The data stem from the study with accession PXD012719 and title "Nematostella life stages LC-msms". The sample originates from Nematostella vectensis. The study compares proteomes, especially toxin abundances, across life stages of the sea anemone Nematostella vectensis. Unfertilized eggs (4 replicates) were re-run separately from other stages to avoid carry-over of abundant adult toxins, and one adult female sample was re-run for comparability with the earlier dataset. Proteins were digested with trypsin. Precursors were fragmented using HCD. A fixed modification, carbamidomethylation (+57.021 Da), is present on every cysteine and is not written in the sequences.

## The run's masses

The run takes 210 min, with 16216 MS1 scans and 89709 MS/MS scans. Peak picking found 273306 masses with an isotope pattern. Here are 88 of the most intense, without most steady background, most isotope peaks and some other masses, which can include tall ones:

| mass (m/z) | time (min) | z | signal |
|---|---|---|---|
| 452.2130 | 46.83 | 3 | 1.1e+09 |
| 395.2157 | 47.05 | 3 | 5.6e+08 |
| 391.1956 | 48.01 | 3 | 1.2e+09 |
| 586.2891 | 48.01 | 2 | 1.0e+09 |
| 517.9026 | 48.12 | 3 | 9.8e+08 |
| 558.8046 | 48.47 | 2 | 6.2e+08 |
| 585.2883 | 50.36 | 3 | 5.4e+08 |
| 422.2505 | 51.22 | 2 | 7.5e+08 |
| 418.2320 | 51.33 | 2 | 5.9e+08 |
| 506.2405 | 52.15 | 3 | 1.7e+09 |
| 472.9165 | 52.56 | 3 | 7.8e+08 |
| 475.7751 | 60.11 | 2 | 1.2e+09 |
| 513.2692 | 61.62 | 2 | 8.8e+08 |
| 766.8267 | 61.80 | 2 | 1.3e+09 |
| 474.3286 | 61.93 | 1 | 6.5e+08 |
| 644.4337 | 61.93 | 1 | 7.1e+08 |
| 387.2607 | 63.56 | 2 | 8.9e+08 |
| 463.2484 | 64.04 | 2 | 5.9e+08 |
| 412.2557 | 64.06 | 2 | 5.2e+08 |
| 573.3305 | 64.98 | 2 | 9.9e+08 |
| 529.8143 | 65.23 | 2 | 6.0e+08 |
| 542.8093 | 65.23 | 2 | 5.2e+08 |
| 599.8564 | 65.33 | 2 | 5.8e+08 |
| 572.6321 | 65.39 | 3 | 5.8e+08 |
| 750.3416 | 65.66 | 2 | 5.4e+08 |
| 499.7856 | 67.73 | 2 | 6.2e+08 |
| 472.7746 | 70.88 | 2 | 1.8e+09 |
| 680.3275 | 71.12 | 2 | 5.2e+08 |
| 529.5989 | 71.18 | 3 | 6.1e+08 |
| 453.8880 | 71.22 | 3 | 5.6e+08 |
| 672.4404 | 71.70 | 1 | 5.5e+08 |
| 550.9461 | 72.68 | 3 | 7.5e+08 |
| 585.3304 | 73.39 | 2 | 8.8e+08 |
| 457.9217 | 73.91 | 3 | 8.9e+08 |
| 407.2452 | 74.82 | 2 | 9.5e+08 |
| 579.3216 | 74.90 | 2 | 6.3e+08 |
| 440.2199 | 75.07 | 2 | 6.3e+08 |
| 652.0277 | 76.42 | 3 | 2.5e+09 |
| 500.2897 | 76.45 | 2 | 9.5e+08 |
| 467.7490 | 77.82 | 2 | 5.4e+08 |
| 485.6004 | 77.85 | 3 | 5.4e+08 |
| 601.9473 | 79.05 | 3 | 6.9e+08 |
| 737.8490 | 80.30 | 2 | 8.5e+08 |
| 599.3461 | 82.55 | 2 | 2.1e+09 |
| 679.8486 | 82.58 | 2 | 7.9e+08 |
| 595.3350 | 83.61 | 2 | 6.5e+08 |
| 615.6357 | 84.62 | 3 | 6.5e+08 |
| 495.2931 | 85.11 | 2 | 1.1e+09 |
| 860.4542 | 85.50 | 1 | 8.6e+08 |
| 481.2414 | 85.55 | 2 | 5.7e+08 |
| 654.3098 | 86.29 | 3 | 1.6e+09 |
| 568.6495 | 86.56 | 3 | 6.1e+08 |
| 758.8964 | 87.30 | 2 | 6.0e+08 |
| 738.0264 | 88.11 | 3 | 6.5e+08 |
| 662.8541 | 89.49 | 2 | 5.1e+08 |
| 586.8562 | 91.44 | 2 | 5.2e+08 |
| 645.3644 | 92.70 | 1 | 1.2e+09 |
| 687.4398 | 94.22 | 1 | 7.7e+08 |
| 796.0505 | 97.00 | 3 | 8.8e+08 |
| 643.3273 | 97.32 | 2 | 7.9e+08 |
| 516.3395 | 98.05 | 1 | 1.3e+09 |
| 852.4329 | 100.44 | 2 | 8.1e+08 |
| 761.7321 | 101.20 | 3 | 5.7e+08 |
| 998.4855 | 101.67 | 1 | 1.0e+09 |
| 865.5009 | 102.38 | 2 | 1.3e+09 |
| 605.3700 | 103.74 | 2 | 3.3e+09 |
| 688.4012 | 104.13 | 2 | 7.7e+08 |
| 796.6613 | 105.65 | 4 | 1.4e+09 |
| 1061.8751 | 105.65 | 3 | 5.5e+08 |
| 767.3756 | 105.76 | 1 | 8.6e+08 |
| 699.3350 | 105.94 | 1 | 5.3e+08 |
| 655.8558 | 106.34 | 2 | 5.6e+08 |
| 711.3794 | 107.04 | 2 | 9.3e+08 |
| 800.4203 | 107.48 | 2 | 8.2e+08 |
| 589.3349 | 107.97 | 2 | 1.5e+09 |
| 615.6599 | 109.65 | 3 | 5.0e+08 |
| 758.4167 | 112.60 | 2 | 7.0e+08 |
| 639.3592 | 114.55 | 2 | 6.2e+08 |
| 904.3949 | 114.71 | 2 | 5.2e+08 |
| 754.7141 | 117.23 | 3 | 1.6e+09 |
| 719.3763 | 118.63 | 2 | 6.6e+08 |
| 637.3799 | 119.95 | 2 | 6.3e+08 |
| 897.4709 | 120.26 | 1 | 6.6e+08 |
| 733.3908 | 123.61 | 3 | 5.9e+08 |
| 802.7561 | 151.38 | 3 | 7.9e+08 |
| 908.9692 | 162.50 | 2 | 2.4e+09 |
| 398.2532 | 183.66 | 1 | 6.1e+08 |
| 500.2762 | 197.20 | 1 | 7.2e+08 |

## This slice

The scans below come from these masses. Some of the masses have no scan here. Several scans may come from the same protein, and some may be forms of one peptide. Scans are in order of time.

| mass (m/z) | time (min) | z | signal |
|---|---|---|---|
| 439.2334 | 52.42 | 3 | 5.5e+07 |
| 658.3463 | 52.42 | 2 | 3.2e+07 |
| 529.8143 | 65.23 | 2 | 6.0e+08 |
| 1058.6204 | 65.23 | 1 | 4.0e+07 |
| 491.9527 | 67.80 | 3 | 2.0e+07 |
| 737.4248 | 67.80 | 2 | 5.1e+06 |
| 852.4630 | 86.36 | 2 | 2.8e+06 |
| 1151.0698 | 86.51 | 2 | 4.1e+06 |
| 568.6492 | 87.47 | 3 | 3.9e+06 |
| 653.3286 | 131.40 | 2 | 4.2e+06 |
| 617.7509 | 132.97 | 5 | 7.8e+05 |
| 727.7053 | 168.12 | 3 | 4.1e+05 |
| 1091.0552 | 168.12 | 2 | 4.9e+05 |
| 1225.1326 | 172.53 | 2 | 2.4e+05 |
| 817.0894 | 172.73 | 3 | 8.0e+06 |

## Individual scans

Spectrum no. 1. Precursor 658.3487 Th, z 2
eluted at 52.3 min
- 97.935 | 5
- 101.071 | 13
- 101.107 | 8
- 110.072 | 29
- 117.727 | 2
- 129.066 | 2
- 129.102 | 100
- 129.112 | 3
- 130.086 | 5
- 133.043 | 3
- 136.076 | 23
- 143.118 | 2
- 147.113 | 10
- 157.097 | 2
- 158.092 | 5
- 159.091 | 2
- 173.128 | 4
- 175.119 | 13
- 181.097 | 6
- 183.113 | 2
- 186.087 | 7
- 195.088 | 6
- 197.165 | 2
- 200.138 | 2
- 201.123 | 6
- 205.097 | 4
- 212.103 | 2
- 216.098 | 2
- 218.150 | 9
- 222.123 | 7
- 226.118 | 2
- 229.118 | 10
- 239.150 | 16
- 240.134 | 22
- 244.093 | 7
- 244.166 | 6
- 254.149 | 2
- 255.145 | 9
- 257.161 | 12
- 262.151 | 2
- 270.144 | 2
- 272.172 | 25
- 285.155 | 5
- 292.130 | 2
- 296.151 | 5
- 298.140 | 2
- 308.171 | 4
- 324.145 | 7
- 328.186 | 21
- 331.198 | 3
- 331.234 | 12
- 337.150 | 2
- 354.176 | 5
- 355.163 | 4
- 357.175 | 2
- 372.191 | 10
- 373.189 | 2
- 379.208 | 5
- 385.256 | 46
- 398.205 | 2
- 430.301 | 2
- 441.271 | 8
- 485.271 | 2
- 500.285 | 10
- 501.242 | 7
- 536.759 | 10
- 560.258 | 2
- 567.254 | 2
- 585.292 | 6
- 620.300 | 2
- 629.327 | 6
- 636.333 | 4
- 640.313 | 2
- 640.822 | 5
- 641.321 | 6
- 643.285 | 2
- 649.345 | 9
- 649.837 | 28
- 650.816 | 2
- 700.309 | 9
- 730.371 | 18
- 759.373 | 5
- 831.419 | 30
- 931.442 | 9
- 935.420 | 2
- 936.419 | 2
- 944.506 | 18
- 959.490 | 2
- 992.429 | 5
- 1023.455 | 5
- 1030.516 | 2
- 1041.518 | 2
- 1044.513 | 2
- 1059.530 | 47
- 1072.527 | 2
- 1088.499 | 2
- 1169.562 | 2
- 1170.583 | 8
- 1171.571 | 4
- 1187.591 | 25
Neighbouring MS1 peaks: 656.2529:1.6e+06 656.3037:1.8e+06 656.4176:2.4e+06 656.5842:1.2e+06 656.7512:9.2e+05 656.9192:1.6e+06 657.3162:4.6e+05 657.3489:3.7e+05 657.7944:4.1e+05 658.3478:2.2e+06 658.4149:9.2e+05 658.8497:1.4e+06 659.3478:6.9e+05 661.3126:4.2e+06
Candidates: {"KQDLTTEDIPR": 0.99}
Peak assignments: 101.071 -> Q immonium; 101.107 -> a1; 129.112 -> R immonium; 158.092 -> y1-NH3; 175.119 -> y1; 201.123 -> int DL-CO; 216.098 -> int QD-CO; 229.118 -> int DL; 239.150 -> b2-H2O; 240.134 -> b2-NH3; 244.093 -> int QD; 255.145 -> y2-NH3; 257.161 -> b2; 272.172 -> y2; 354.176 -> b3-H2O; 355.163 -> b3-NH3; 357.175 -> y6-NH3²⁺; 372.191 -> b3; 385.256 -> y3; 485.271 -> b4; 500.285 -> y4; 585.292 -> y10-H2O²⁺; 629.327 -> y5; 649.345 -> parent-H2O²⁺; 649.837 -> parent-NH3²⁺; 730.371 -> y6; 831.419 -> y7; 931.442 -> b8; 944.506 -> y8; 1041.518 -> y9-H2O; 1044.513 -> b9; 1059.530 -> y9; 1187.591 -> y10

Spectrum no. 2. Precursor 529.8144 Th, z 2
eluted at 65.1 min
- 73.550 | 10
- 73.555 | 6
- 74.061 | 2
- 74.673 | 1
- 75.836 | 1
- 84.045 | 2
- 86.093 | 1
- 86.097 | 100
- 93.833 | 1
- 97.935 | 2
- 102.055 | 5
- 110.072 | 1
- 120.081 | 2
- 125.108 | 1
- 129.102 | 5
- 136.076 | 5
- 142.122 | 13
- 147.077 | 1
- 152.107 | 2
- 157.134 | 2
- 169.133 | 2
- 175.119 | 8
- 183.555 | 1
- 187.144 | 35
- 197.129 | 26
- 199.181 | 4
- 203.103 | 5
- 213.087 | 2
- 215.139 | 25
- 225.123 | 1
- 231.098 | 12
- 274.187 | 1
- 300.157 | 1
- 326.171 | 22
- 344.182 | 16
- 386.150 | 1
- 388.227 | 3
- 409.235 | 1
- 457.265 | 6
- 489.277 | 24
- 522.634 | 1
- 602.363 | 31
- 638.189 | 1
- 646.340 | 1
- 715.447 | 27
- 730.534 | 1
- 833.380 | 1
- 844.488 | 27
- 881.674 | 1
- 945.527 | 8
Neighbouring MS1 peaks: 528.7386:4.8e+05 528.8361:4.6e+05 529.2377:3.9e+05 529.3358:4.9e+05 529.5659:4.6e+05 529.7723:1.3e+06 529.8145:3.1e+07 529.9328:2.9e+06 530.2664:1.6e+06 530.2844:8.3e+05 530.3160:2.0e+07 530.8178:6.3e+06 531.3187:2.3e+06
Candidates: {"ITEIITNVR": 0.99}
Peak assignments: 74.061 -> T immonium; 84.045 -> E-H2O immonium; 86.097 -> L/I immonium; 102.055 -> E immonium; 175.119 -> y1; 187.144 -> a2; 197.129 -> b2-H2O; 203.103 -> int TE-CO; 213.087 -> int TE-H2O; 215.139 -> b2; 231.098 -> int TE; 274.187 -> y2; 326.171 -> b3-H2O; 344.182 -> b3; 388.227 -> y3; 457.265 -> b4; 489.277 -> y4; 602.363 -> y5; 715.447 -> y6; 844.488 -> y7; 945.527 -> y8

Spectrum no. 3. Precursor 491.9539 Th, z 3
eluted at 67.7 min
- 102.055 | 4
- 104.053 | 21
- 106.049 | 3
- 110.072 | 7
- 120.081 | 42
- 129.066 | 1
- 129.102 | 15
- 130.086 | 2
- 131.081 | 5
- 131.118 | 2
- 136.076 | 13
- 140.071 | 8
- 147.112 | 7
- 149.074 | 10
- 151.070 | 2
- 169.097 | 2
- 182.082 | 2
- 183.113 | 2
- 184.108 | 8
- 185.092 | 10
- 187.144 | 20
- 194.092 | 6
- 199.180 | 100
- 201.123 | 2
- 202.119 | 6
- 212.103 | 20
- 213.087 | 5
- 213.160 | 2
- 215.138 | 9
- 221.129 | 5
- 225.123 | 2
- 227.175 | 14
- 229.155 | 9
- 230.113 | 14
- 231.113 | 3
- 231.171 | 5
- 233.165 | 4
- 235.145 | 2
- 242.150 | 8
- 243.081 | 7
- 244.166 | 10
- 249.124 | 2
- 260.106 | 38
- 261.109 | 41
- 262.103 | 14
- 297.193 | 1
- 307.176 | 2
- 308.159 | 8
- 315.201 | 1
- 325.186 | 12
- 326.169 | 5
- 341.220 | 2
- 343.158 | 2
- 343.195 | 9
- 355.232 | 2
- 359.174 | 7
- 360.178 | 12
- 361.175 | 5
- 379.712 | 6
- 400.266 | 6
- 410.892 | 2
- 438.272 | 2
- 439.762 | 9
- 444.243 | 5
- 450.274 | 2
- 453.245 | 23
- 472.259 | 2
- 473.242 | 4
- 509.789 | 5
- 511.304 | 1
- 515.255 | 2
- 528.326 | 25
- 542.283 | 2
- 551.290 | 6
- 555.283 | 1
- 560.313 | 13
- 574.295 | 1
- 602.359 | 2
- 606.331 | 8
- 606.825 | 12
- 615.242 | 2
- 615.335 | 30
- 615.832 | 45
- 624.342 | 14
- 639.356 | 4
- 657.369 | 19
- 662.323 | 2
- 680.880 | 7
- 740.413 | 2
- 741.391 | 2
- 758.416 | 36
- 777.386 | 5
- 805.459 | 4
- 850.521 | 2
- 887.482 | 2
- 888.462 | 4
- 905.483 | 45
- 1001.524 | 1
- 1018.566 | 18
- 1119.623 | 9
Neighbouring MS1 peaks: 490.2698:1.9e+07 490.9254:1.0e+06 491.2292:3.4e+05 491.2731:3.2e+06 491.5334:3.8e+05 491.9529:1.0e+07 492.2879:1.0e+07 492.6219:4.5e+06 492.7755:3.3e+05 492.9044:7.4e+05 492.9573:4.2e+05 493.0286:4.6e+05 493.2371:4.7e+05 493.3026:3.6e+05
Candidates: {"LIQTIFTEQRPK": 0.99}
Peak assignments: 102.055 -> E immonium; 120.081 -> F immonium; 129.102 -> y1-H2O; 130.086 -> y1-NH3; 147.112 -> y1; 187.144 -> int TI-CO; 199.180 -> a2; 202.119 -> int QT-CO; 212.103 -> int QT-H2O; 215.138 -> int TI; 221.129 -> int FT-CO; 227.175 -> b2; 230.113 -> int QT; 231.113 -> int FT-H2O; 242.150 -> int IQ; 244.166 -> y2; 249.124 -> int FT; 325.186 -> int IQT-H2O; 343.195 -> int IQT; 355.232 -> b3; 379.712 -> y6²⁺; 400.266 -> y3; 438.272 -> b4-H2O; 444.243 -> y7-H2O²⁺; 453.245 -> y7²⁺; 509.789 -> y8²⁺; 511.304 -> y4-NH3; 515.255 -> int TEQR; 528.326 -> y4; 560.313 -> y9²⁺; 615.335 -> y10-H2O²⁺; 615.832 -> y10-NH3²⁺; 624.342 -> y10²⁺; 639.356 -> y5-H2O; 657.369 -> y5; 680.880 -> y11²⁺; 740.413 -> y6-H2O; 741.391 -> y6-NH3; 758.416 -> y6; 887.482 -> y7-H2O; 888.462 -> y7-NH3; 905.483 -> y7; 1018.566 -> y8; 1119.623 -> y9

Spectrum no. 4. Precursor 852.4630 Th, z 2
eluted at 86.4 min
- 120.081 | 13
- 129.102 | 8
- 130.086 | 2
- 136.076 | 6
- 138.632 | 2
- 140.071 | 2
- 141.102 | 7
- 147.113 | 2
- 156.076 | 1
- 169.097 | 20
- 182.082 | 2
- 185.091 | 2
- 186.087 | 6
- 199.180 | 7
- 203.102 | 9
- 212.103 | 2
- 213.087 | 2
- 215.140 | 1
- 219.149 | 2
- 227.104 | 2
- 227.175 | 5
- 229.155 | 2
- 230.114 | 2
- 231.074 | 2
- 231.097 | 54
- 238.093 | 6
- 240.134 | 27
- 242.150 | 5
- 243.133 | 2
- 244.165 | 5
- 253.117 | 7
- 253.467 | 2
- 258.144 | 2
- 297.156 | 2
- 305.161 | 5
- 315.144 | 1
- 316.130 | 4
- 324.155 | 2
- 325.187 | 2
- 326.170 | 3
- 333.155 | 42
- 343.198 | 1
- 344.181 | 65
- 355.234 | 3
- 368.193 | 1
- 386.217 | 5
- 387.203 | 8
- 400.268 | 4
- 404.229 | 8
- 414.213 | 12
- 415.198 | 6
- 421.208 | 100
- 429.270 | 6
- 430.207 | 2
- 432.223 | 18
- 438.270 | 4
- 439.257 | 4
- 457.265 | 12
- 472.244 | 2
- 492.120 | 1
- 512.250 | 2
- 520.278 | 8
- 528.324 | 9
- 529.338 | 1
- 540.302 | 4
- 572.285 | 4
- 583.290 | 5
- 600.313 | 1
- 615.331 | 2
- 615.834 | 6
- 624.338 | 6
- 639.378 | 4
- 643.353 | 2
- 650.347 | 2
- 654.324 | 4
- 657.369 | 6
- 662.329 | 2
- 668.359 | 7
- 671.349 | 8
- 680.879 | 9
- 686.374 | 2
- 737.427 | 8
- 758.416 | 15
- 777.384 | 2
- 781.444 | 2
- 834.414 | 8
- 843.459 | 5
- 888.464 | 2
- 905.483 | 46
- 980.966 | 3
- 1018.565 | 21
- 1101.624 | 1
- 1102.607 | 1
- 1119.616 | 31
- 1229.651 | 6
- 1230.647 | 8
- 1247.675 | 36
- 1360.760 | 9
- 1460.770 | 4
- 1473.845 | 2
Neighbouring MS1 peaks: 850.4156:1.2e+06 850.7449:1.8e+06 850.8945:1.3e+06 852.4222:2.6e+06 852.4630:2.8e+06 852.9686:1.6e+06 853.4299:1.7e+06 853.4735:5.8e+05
Compared with scan 3, this peptide measures about 230.07 Da heavier. Recurring here: scan 3's y4, y5, y6, y7, y8, y9, y10²⁺ and y11²⁺.
Candidates: {"TELIQTIFTEQRPK": 0.90}
Peak assignments: 120.081 -> F immonium; 129.102 -> y1-H2O; 130.086 -> y1-NH3; 147.113 -> y1; 199.180 -> int LI-CO; 203.102 -> a2; 212.103 -> int QT-H2O; 213.087 -> b2-H2O; 215.140 -> int TI; 227.175 -> int LI; 230.114 -> int QT; 231.097 -> b2; 242.150 -> int IQ; 243.133 -> int EL; 244.165 -> y2; 325.187 -> int IQT-H2O; 326.170 -> b3-H2O; 343.198 -> int IQT; 344.181 -> b3; 355.234 -> int LIQ; 400.268 -> y3; 414.213 -> int EQR; 429.270 -> a4; 439.257 -> b4-H2O; 457.265 -> b4; 528.324 -> y4; 615.331 -> y10-H2O²⁺; 624.338 -> y10²⁺; 657.369 -> y5; 668.359 -> b6-H2O; 680.879 -> y11²⁺; 686.374 -> b6; 737.427 -> y12²⁺; 758.416 -> y6; 781.444 -> b7-H2O; 843.459 -> parent-H2O²⁺; 888.464 -> y7-NH3; 905.483 -> y7; 1018.565 -> y8; 1119.616 -> y9; 1229.651 -> y10-H2O; 1230.647 -> y10-NH3; 1247.675 -> y10; 1360.760 -> y11; 1460.770 -> b12; 1473.845 -> y12

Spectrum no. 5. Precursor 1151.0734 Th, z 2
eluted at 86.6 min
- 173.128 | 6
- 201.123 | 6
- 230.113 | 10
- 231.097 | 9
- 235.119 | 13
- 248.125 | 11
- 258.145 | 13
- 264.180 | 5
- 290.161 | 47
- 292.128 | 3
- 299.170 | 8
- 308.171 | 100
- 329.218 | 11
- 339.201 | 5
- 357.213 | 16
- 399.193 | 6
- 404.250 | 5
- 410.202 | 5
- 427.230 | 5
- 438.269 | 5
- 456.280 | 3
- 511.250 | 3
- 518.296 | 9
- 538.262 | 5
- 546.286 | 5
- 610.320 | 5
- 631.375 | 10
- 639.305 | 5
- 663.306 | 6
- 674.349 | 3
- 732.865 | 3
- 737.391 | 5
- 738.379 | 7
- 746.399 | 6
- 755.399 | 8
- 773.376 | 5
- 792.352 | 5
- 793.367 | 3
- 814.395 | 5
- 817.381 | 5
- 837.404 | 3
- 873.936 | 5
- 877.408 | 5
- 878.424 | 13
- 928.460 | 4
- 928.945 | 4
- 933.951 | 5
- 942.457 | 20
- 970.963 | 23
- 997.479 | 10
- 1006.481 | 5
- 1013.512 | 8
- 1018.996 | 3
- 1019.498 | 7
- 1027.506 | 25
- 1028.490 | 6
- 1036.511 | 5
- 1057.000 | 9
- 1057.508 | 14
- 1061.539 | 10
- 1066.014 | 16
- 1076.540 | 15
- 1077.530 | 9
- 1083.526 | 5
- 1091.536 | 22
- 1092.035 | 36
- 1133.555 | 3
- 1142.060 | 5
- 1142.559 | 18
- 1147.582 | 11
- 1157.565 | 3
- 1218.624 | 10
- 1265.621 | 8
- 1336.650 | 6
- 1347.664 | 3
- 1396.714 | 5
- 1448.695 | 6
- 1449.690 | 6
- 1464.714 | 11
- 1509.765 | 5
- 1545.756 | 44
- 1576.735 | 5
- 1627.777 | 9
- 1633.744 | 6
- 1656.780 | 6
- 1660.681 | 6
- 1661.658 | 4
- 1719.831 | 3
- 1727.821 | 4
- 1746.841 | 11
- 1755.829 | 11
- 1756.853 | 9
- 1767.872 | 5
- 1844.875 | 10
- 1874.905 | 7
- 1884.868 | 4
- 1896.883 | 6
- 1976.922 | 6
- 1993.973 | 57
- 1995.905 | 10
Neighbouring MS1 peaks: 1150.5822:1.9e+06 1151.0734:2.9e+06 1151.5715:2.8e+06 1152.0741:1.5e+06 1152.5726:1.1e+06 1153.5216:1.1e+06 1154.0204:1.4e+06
Candidates: {"AVHPEEELRGFAQYQQGIQT": 0.99}
Peak assignments: 230.113 -> y2-H2O; 231.097 -> y2-NH3; 235.119 -> int HP; 248.125 -> y2; 290.161 -> b3-H2O; 292.128 -> int QY; 299.170 -> int QGI; 308.171 -> b3; 427.230 -> int QQGI; 546.286 -> y5; 663.306 -> b6; 674.349 -> y6; 732.865 -> b13²⁺; 746.399 -> y13-H2O²⁺; 755.399 -> y13²⁺; 792.352 -> b7; 814.395 -> b14²⁺; 837.404 -> y7; 878.424 -> b15²⁺; 933.951 -> b16-NH3²⁺; 942.457 -> b16²⁺; 970.963 -> b17²⁺; 997.479 -> y17²⁺; 1018.996 -> b18-NH3²⁺; 1019.498 -> y9-NH3; 1027.506 -> b18²⁺; 1036.511 -> y9; 1057.000 -> y18-H2O²⁺; 1057.508 -> y18-NH3²⁺; 1061.539 -> b9; 1066.014 -> y18²⁺; 1091.536 -> b19²⁺; 1092.035 -> b19²⁺ isotope; 1142.060 -> parent-H2O²⁺; 1142.559 -> parent-NH3²⁺; 1265.621 -> b11; 1336.650 -> b12; 1396.714 -> y12; 1464.714 -> b13; 1509.765 -> y13; 1627.777 -> b14; 1755.829 -> b15; 1767.872 -> y15; 1896.883 -> y16; 1976.922 -> y17-NH3; 1993.973 -> y17

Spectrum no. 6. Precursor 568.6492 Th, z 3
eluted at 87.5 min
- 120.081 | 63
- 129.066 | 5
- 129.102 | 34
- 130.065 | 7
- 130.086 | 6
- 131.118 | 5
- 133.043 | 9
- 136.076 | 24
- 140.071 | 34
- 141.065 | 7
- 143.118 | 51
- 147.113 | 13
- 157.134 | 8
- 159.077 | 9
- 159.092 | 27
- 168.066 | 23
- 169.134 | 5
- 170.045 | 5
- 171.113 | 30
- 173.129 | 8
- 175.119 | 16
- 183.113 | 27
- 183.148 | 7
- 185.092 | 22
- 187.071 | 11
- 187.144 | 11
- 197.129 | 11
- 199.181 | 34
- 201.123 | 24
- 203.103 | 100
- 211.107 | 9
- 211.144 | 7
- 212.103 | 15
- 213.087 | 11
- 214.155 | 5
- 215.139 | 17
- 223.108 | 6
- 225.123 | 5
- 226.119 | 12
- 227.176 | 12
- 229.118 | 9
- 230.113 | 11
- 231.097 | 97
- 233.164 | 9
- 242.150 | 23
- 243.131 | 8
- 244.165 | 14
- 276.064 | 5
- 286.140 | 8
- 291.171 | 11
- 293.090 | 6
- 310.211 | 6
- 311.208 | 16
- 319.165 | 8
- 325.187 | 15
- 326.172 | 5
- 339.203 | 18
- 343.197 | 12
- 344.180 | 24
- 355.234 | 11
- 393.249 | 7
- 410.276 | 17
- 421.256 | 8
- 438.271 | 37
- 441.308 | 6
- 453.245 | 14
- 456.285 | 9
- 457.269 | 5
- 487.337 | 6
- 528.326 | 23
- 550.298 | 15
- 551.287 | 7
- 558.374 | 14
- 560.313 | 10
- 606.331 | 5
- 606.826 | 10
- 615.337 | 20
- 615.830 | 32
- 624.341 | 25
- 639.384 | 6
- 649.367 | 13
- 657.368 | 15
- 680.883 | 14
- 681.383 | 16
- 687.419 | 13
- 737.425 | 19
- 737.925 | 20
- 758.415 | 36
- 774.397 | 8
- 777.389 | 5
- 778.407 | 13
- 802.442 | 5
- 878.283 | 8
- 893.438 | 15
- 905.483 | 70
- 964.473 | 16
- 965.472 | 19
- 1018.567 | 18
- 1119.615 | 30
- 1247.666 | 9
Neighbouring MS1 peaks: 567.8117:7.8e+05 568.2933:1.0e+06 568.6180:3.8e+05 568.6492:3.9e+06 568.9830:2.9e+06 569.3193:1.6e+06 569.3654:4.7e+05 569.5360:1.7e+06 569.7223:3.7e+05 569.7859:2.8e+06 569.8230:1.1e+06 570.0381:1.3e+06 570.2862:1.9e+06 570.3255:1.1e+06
Same neutral mass as scan 4, at another charge. Recurring here: scan 4's y6, y7, y8, y9, y10, y10²⁺, y11²⁺ and y12²⁺.
Candidates: {"TELIQTIFTEQRPK": 0.99}
Peak assignments: 120.081 -> F immonium; 129.102 -> y1-H2O; 130.086 -> y1-NH3; 147.113 -> y1; 203.103 -> a2; 213.087 -> b2-H2O; 231.097 -> b2; 244.165 -> y2; 325.187 -> int IQT-H2O; 326.172 -> b3-H2O; 343.197 -> int IQT; 344.180 -> b3; 355.234 -> int LIQ; 453.245 -> y7²⁺; 456.285 -> int LIQT; 457.269 -> b4; 528.326 -> y4; 560.313 -> y9²⁺; 615.337 -> y10-H2O²⁺; 615.830 -> y10-NH3²⁺; 624.341 -> y10²⁺; 657.368 -> y5; 680.883 -> y11²⁺; 681.383 -> y11²⁺ isotope; 737.425 -> y12²⁺; 737.925 -> y12²⁺ isotope; 758.415 -> y6; 905.483 -> y7; 1018.567 -> y8; 1119.615 -> y9; 1247.666 -> y10

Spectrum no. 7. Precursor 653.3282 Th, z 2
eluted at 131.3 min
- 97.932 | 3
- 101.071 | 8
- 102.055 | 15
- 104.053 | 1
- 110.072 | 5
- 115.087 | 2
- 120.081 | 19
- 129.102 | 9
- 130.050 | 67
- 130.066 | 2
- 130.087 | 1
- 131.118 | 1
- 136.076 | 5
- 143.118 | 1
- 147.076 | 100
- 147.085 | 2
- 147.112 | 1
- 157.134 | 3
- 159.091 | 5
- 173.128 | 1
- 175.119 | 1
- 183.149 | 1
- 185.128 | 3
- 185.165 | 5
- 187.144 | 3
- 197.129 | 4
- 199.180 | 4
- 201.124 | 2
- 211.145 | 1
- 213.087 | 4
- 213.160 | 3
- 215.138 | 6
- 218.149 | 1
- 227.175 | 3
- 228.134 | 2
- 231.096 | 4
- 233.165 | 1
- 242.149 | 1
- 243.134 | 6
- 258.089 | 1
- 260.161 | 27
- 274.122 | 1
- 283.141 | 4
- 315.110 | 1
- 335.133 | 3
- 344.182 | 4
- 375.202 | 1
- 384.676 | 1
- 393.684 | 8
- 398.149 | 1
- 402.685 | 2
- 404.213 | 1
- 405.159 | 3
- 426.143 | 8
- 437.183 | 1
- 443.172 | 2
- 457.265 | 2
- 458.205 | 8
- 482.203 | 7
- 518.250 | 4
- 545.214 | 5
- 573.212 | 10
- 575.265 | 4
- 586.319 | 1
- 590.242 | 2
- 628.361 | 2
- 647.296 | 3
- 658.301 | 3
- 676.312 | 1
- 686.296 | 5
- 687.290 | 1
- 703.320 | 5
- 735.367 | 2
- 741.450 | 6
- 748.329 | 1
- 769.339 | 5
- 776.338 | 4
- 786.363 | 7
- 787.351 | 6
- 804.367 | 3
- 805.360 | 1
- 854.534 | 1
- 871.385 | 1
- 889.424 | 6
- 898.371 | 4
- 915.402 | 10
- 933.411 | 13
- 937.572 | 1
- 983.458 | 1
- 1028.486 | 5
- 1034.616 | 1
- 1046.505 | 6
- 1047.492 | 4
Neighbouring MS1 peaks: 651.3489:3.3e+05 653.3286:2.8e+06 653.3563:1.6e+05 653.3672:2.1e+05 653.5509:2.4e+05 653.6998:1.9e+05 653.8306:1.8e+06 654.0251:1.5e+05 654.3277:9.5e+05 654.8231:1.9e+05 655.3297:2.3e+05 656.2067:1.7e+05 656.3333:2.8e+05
Candidates: {"QGPCFLTELIQ": 0.99}
Peak assignments: 101.071 -> a1; 102.055 -> E immonium; 120.081 -> F immonium; 130.050 -> y1-NH3; 147.076 -> y1; 187.144 -> int LT-CO; 197.129 -> int LT-H2O; 199.180 -> int LI-CO; 213.087 -> int TE-H2O; 215.138 -> int LT; 227.175 -> int LI; 231.096 -> int TE; 242.149 -> y2-H2O; 243.134 -> y2-NH3; 258.089 -> int PC; 260.161 -> y2; 283.141 -> b3; 315.110 -> int GPC; 344.182 -> int LTE; 405.159 -> int PCF; 426.143 -> b4-NH3; 443.172 -> b4; 457.265 -> int LTEL; 573.212 -> b5-NH3; 586.319 -> y5-NH3; 590.242 -> b5; 686.296 -> b6-NH3; 703.320 -> b6; 748.329 -> int PCFLTE; 786.363 -> b7-H2O; 787.351 -> b7-NH3; 804.367 -> b7; 915.402 -> b8-H2O; 933.411 -> b8; 1028.486 -> b9-H2O; 1046.505 -> b9

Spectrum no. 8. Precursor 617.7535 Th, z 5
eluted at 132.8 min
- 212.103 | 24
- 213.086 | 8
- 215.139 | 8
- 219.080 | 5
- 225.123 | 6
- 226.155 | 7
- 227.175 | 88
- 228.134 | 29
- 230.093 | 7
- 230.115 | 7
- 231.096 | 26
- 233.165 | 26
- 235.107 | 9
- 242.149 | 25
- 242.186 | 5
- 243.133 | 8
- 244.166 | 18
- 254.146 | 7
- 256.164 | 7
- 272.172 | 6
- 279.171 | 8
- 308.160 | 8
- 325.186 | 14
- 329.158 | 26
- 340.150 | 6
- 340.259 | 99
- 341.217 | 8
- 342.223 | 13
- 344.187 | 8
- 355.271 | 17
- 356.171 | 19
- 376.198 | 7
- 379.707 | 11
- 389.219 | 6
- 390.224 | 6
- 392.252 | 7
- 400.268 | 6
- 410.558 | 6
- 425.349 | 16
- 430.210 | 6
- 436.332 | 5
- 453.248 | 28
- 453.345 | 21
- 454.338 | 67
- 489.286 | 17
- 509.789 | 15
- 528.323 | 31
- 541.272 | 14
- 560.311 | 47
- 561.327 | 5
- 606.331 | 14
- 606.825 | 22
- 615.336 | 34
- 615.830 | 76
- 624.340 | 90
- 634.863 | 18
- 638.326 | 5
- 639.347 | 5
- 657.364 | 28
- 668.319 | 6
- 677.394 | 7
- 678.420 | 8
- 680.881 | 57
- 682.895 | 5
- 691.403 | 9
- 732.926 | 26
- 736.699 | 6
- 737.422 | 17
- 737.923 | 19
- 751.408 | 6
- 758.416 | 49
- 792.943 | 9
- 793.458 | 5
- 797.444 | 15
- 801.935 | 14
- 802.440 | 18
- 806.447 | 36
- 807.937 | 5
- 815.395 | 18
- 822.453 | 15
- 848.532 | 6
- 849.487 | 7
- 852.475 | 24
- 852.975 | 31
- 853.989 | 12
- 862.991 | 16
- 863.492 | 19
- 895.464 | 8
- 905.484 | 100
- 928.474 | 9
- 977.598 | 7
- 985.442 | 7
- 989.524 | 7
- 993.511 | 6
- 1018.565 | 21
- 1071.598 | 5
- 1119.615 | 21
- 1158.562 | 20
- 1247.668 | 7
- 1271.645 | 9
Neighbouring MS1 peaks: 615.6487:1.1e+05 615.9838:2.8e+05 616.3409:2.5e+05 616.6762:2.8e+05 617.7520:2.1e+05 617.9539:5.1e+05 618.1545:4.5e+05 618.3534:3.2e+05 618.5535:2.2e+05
Compared with scan 6, the neutral mass is about 1380.81 Da heavier. The peaks in common include scan 6's y7²⁺, y8, y9, y9²⁺, y10, y10²⁺, y11²⁺ and y12²⁺.
Candidates: {"LLKVPKQGPCFLTELIQTIFTEQRPK": 0.99}
Peak assignments: 212.103 -> int QT-H2O; 213.086 -> int TE-H2O; 215.139 -> int LT; 225.123 -> int EL-H2O; 226.155 -> y2-H2O; 227.175 -> b2; 230.115 -> int QT; 231.096 -> int TE; 242.149 -> int IQ; 242.186 -> int LK; 243.133 -> int EL; 244.166 -> y2; 355.271 -> b3; 379.707 -> y6²⁺; 400.268 -> y3; 436.332 -> b4-H2O; 453.248 -> y7²⁺; 454.338 -> b4; 509.789 -> y8²⁺; 528.323 -> y4; 560.311 -> y9²⁺; 561.327 -> b10²⁺; 615.336 -> y10-H2O²⁺; 615.830 -> y10-NH3²⁺; 624.340 -> y10²⁺; 634.863 -> b11²⁺; 657.364 -> y5; 668.319 -> int PKQGPC; 680.881 -> y11²⁺; 682.895 -> b12-NH3²⁺; 691.403 -> b12²⁺; 732.926 -> b13-H2O²⁺; 737.422 -> y12²⁺; 737.923 -> y12²⁺ isotope; 758.416 -> y6; 792.943 -> y13-H2O²⁺; 797.444 -> b14-H2O²⁺; 801.935 -> y13²⁺; 802.440 -> y13²⁺ isotope; 806.447 -> b14²⁺; 852.475 -> y14²⁺; 852.975 -> y14²⁺ isotope; 853.989 -> b15-H2O²⁺; 862.991 -> b15²⁺; 863.492 -> b15²⁺ isotope; 905.484 -> y7; 1018.565 -> y8; 1119.615 -> y9; 1247.668 -> y10

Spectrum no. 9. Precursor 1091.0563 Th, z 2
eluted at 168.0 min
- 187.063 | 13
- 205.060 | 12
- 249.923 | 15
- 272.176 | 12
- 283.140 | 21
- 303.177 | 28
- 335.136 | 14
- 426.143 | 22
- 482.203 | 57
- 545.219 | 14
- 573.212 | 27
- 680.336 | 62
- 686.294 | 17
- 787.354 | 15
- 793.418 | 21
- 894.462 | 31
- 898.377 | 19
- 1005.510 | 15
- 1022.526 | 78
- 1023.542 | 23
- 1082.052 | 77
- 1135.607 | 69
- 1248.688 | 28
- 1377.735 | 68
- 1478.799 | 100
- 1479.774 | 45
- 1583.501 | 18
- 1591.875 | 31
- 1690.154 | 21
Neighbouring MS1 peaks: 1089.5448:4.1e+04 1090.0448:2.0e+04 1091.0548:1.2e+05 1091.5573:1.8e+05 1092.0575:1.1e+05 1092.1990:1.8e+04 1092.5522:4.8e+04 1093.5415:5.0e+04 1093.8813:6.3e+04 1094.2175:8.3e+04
Compared with scan 7, the neutral mass is about 875.46 Da heavier. The peaks in common include that scan's b3. Moved by the same mass: scan 7's y1 to 1022.526 (y8 here), y2 to 1135.607 (y9 here).
Candidates: {"QGPCFLTELIQTIFTEQR": 0.99}
Peak assignments: 283.140 -> b3; 303.177 -> y2; 426.143 -> b4-NH3; 573.212 -> b5-NH3; 680.336 -> y5; 686.294 -> b6-NH3; 787.354 -> b7-NH3; 793.418 -> y6; 894.462 -> y7; 1005.510 -> y8-NH3; 1022.526 -> y8; 1082.052 -> parent-H2O²⁺; 1135.607 -> y9; 1248.688 -> y10; 1377.735 -> y11; 1478.799 -> y12; 1591.875 -> y13

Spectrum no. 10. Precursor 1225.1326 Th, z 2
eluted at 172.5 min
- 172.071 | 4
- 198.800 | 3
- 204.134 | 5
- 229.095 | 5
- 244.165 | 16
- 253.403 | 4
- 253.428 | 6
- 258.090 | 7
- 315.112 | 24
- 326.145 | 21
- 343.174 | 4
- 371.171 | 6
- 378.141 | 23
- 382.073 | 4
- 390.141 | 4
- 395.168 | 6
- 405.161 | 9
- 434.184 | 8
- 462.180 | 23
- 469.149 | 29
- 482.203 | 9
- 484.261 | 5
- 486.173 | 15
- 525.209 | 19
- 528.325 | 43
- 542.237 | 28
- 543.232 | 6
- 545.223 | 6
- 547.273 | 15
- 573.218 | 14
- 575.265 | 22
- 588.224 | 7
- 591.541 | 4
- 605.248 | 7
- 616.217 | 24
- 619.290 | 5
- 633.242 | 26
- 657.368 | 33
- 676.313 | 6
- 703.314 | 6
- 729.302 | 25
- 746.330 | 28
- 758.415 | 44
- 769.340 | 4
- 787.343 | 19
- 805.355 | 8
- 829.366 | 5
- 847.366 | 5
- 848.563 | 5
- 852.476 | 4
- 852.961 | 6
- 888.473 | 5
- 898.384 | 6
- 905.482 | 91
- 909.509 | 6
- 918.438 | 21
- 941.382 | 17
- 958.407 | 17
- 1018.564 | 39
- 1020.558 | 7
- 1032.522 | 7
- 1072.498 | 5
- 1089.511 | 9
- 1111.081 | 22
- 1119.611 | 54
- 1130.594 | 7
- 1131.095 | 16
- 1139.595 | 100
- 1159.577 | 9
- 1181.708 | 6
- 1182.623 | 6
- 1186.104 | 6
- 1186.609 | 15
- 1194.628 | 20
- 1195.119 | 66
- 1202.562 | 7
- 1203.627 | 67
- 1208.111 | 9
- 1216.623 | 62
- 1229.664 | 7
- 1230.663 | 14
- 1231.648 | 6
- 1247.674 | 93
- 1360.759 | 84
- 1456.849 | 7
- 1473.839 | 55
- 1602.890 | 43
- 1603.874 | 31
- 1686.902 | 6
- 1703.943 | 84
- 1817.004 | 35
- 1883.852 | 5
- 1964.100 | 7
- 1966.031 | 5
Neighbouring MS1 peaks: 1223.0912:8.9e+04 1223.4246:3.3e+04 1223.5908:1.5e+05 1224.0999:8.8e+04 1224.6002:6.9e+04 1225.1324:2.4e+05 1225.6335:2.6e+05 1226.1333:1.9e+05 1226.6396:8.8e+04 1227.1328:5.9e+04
Compared with scan 8, the neutral mass is about 635.48 Da lighter. The peaks in common include that scan's y4, y5, y6, y7, y8, y9, y10 and y14²⁺.
Candidates: {"[Carbamyl]-QGPCFLTELIQTIFTEQRPK": 0.90}
Peak assignments: 172.071 -> b1; 229.095 -> b2; 244.165 -> y2; 258.090 -> int PC; 315.112 -> int GPC; 326.145 -> b3; 405.161 -> int PCF; 462.180 -> int GPCF; 469.149 -> b4-NH3; 486.173 -> b4; 528.325 -> y4; 605.248 -> a5; 616.217 -> b5-NH3; 619.290 -> int PCFLT; 633.242 -> b5; 657.368 -> y5; 729.302 -> b6-NH3; 746.330 -> b6; 758.415 -> y6; 829.366 -> b7-H2O; 847.366 -> b7; 852.476 -> y14²⁺; 905.482 -> y7; 958.407 -> b8-H2O; 1018.564 -> y8; 1089.511 -> b9; 1111.081 -> y18²⁺; 1119.611 -> y9; 1130.594 -> y19-H2O²⁺; 1131.095 -> y19-NH3²⁺; 1139.595 -> y19²⁺; 1216.623 -> parent-NH3²⁺; 1229.664 -> y10-H2O; 1230.663 -> y10-NH3; 1247.674 -> y10; 1360.759 -> y11; 1473.839 -> y12; 1602.890 -> y13; 1686.902 -> y14-NH3; 1703.943 -> y14; 1817.004 -> y15; 1964.100 -> y16

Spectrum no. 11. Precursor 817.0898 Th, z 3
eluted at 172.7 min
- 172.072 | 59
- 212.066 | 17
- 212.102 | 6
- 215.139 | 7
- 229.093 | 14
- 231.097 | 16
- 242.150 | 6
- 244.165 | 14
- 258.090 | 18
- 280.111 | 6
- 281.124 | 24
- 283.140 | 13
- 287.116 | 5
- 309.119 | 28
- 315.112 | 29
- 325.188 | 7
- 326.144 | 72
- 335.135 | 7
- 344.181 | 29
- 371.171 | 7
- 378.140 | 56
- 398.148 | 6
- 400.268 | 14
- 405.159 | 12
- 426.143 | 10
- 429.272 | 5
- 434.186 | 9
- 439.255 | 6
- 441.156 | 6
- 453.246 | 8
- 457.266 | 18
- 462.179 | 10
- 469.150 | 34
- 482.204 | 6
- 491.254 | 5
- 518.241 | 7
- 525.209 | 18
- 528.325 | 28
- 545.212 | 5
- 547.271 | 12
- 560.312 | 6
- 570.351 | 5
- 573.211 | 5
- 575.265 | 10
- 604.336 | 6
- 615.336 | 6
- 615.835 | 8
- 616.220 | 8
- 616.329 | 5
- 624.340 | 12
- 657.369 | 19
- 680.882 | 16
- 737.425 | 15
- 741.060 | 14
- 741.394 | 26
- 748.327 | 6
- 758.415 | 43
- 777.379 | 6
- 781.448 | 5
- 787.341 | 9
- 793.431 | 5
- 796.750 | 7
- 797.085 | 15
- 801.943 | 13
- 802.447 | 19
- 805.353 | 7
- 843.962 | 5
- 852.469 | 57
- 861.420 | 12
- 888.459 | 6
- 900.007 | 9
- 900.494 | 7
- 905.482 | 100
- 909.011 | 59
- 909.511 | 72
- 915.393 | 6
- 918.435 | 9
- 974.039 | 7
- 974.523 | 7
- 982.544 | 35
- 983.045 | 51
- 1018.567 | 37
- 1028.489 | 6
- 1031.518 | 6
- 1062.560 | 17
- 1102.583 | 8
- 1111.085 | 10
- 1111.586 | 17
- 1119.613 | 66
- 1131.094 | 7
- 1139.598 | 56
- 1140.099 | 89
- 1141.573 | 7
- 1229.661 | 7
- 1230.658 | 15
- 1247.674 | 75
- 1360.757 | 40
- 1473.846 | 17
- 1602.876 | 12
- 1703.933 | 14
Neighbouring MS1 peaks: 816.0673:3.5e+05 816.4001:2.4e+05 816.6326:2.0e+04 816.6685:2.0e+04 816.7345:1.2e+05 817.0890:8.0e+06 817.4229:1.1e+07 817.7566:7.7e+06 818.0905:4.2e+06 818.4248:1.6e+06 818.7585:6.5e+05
Same neutral mass as scan 10, at another charge and at about the same time. The peaks in common include scan 10's y10, y11, y12, y13, y14, y14²⁺, y18²⁺ and y19²⁺.
Candidates: {"[Carbamyl]-QGPCFLTELIQTIFTEQRPK": 0.80, "another sequence or form": 0.20}
Peak assignments: 172.072 -> b1; 212.066 -> b2-NH3; 215.139 -> int LT; 229.093 -> b2; 231.097 -> int TE; 242.150 -> int IQ; 244.165 -> y2; 258.090 -> int PC; 309.119 -> b3-NH3; 315.112 -> int GPC; 326.144 -> b3; 344.181 -> int LTE; 400.268 -> y3; 405.159 -> int PCF; 453.246 -> y7²⁺; 457.266 -> int LTEL; 462.179 -> int GPCF; 469.150 -> b4-NH3; 518.241 -> int PCFL; 528.325 -> y4; 560.312 -> y9²⁺; 615.336 -> y10-H2O²⁺; 615.835 -> y10-H2O²⁺ isotope; 616.220 -> b5-NH3; 624.340 -> y10²⁺; 657.369 -> y5; 680.882 -> y11²⁺; 737.425 -> y12²⁺; 741.060 -> y18³⁺; 741.394 -> y6-NH3; 758.415 -> y6; 793.431 -> y13-NH3²⁺; 801.943 -> y13²⁺; 802.447 -> y13²⁺ isotope; 843.962 -> y14-NH3²⁺; 852.469 -> y14²⁺; 888.459 -> y7-NH3; 900.007 -> y15-H2O²⁺; 900.494 -> y15-NH3²⁺; 905.482 -> y7; 909.011 -> y15²⁺; 909.511 -> y15²⁺ isotope; 974.039 -> y16-NH3²⁺; 982.544 -> y16²⁺; 983.045 -> y16²⁺ isotope; 1018.567 -> y8; 1062.560 -> y17²⁺; 1102.583 -> y9-NH3; 1111.085 -> y18²⁺; 1111.586 -> y18²⁺ isotope; 1119.613 -> y9; 1131.094 -> y19-NH3²⁺; 1139.598 -> y19²⁺; 1140.099 -> y19²⁺ isotope; 1229.661 -> y10-H2O; 1247.674 -> y10; 1360.757 -> y11; 1473.846 -> y12; 1602.876 -> y13; 1703.933 -> y14

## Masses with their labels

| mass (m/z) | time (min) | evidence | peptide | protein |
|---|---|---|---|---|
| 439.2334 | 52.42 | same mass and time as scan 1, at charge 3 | KQDLTTEDIPR | Vitellogenin (A7S177) |
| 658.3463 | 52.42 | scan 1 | KQDLTTEDIPR | Vitellogenin (A7S177) |
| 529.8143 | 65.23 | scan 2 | ITEIITNVR | Vitellogenin (A7S177) |
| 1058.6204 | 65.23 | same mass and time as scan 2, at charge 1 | ITEIITNVR | Vitellogenin (A7S177) |
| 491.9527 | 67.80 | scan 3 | LIQTIFTEQRPK | Vitellogenin (A7S177) |
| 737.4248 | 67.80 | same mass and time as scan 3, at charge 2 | LIQTIFTEQRPK | Vitellogenin (A7S177) |
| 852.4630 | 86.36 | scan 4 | TELIQTIFTEQRPK | Vitellogenin (A7S177) |
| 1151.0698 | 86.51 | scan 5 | AVHPEEELRGFAQYQQGIQT | Vitellogenin (A7S177) |
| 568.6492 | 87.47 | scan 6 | TELIQTIFTEQRPK | Vitellogenin (A7S177) |
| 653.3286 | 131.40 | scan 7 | QGPCFLTELIQ | Vitellogenin (A7S177) |
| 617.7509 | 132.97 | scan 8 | LLKVPKQGPCFLTELIQTIFTEQRPK | Vitellogenin (A7S177) |
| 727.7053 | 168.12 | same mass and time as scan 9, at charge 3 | QGPCFLTELIQTIFTEQR | Vitellogenin (A7S177) |
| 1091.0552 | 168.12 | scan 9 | QGPCFLTELIQTIFTEQR | Vitellogenin (A7S177) |
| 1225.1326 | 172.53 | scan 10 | [Carbamyl]-QGPCFLTELIQTIFTEQRPK | Vitellogenin (A7S177) |
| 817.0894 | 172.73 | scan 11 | [Carbamyl]-QGPCFLTELIQTIFTEQRPK (uncertain) | Vitellogenin (A7S177), if the peptide is right |

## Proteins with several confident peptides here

- Scans 1, 2, 3, 4, 5, 6, 7, 8, 9 and 10: 9 peptides of Vitellogenin (NEMVEDRAFT_v1g205229, A7S177). These scans cover residues 362-381, 393-403 and 405-439 of its 1488 residues. Scan 11 may belong here too.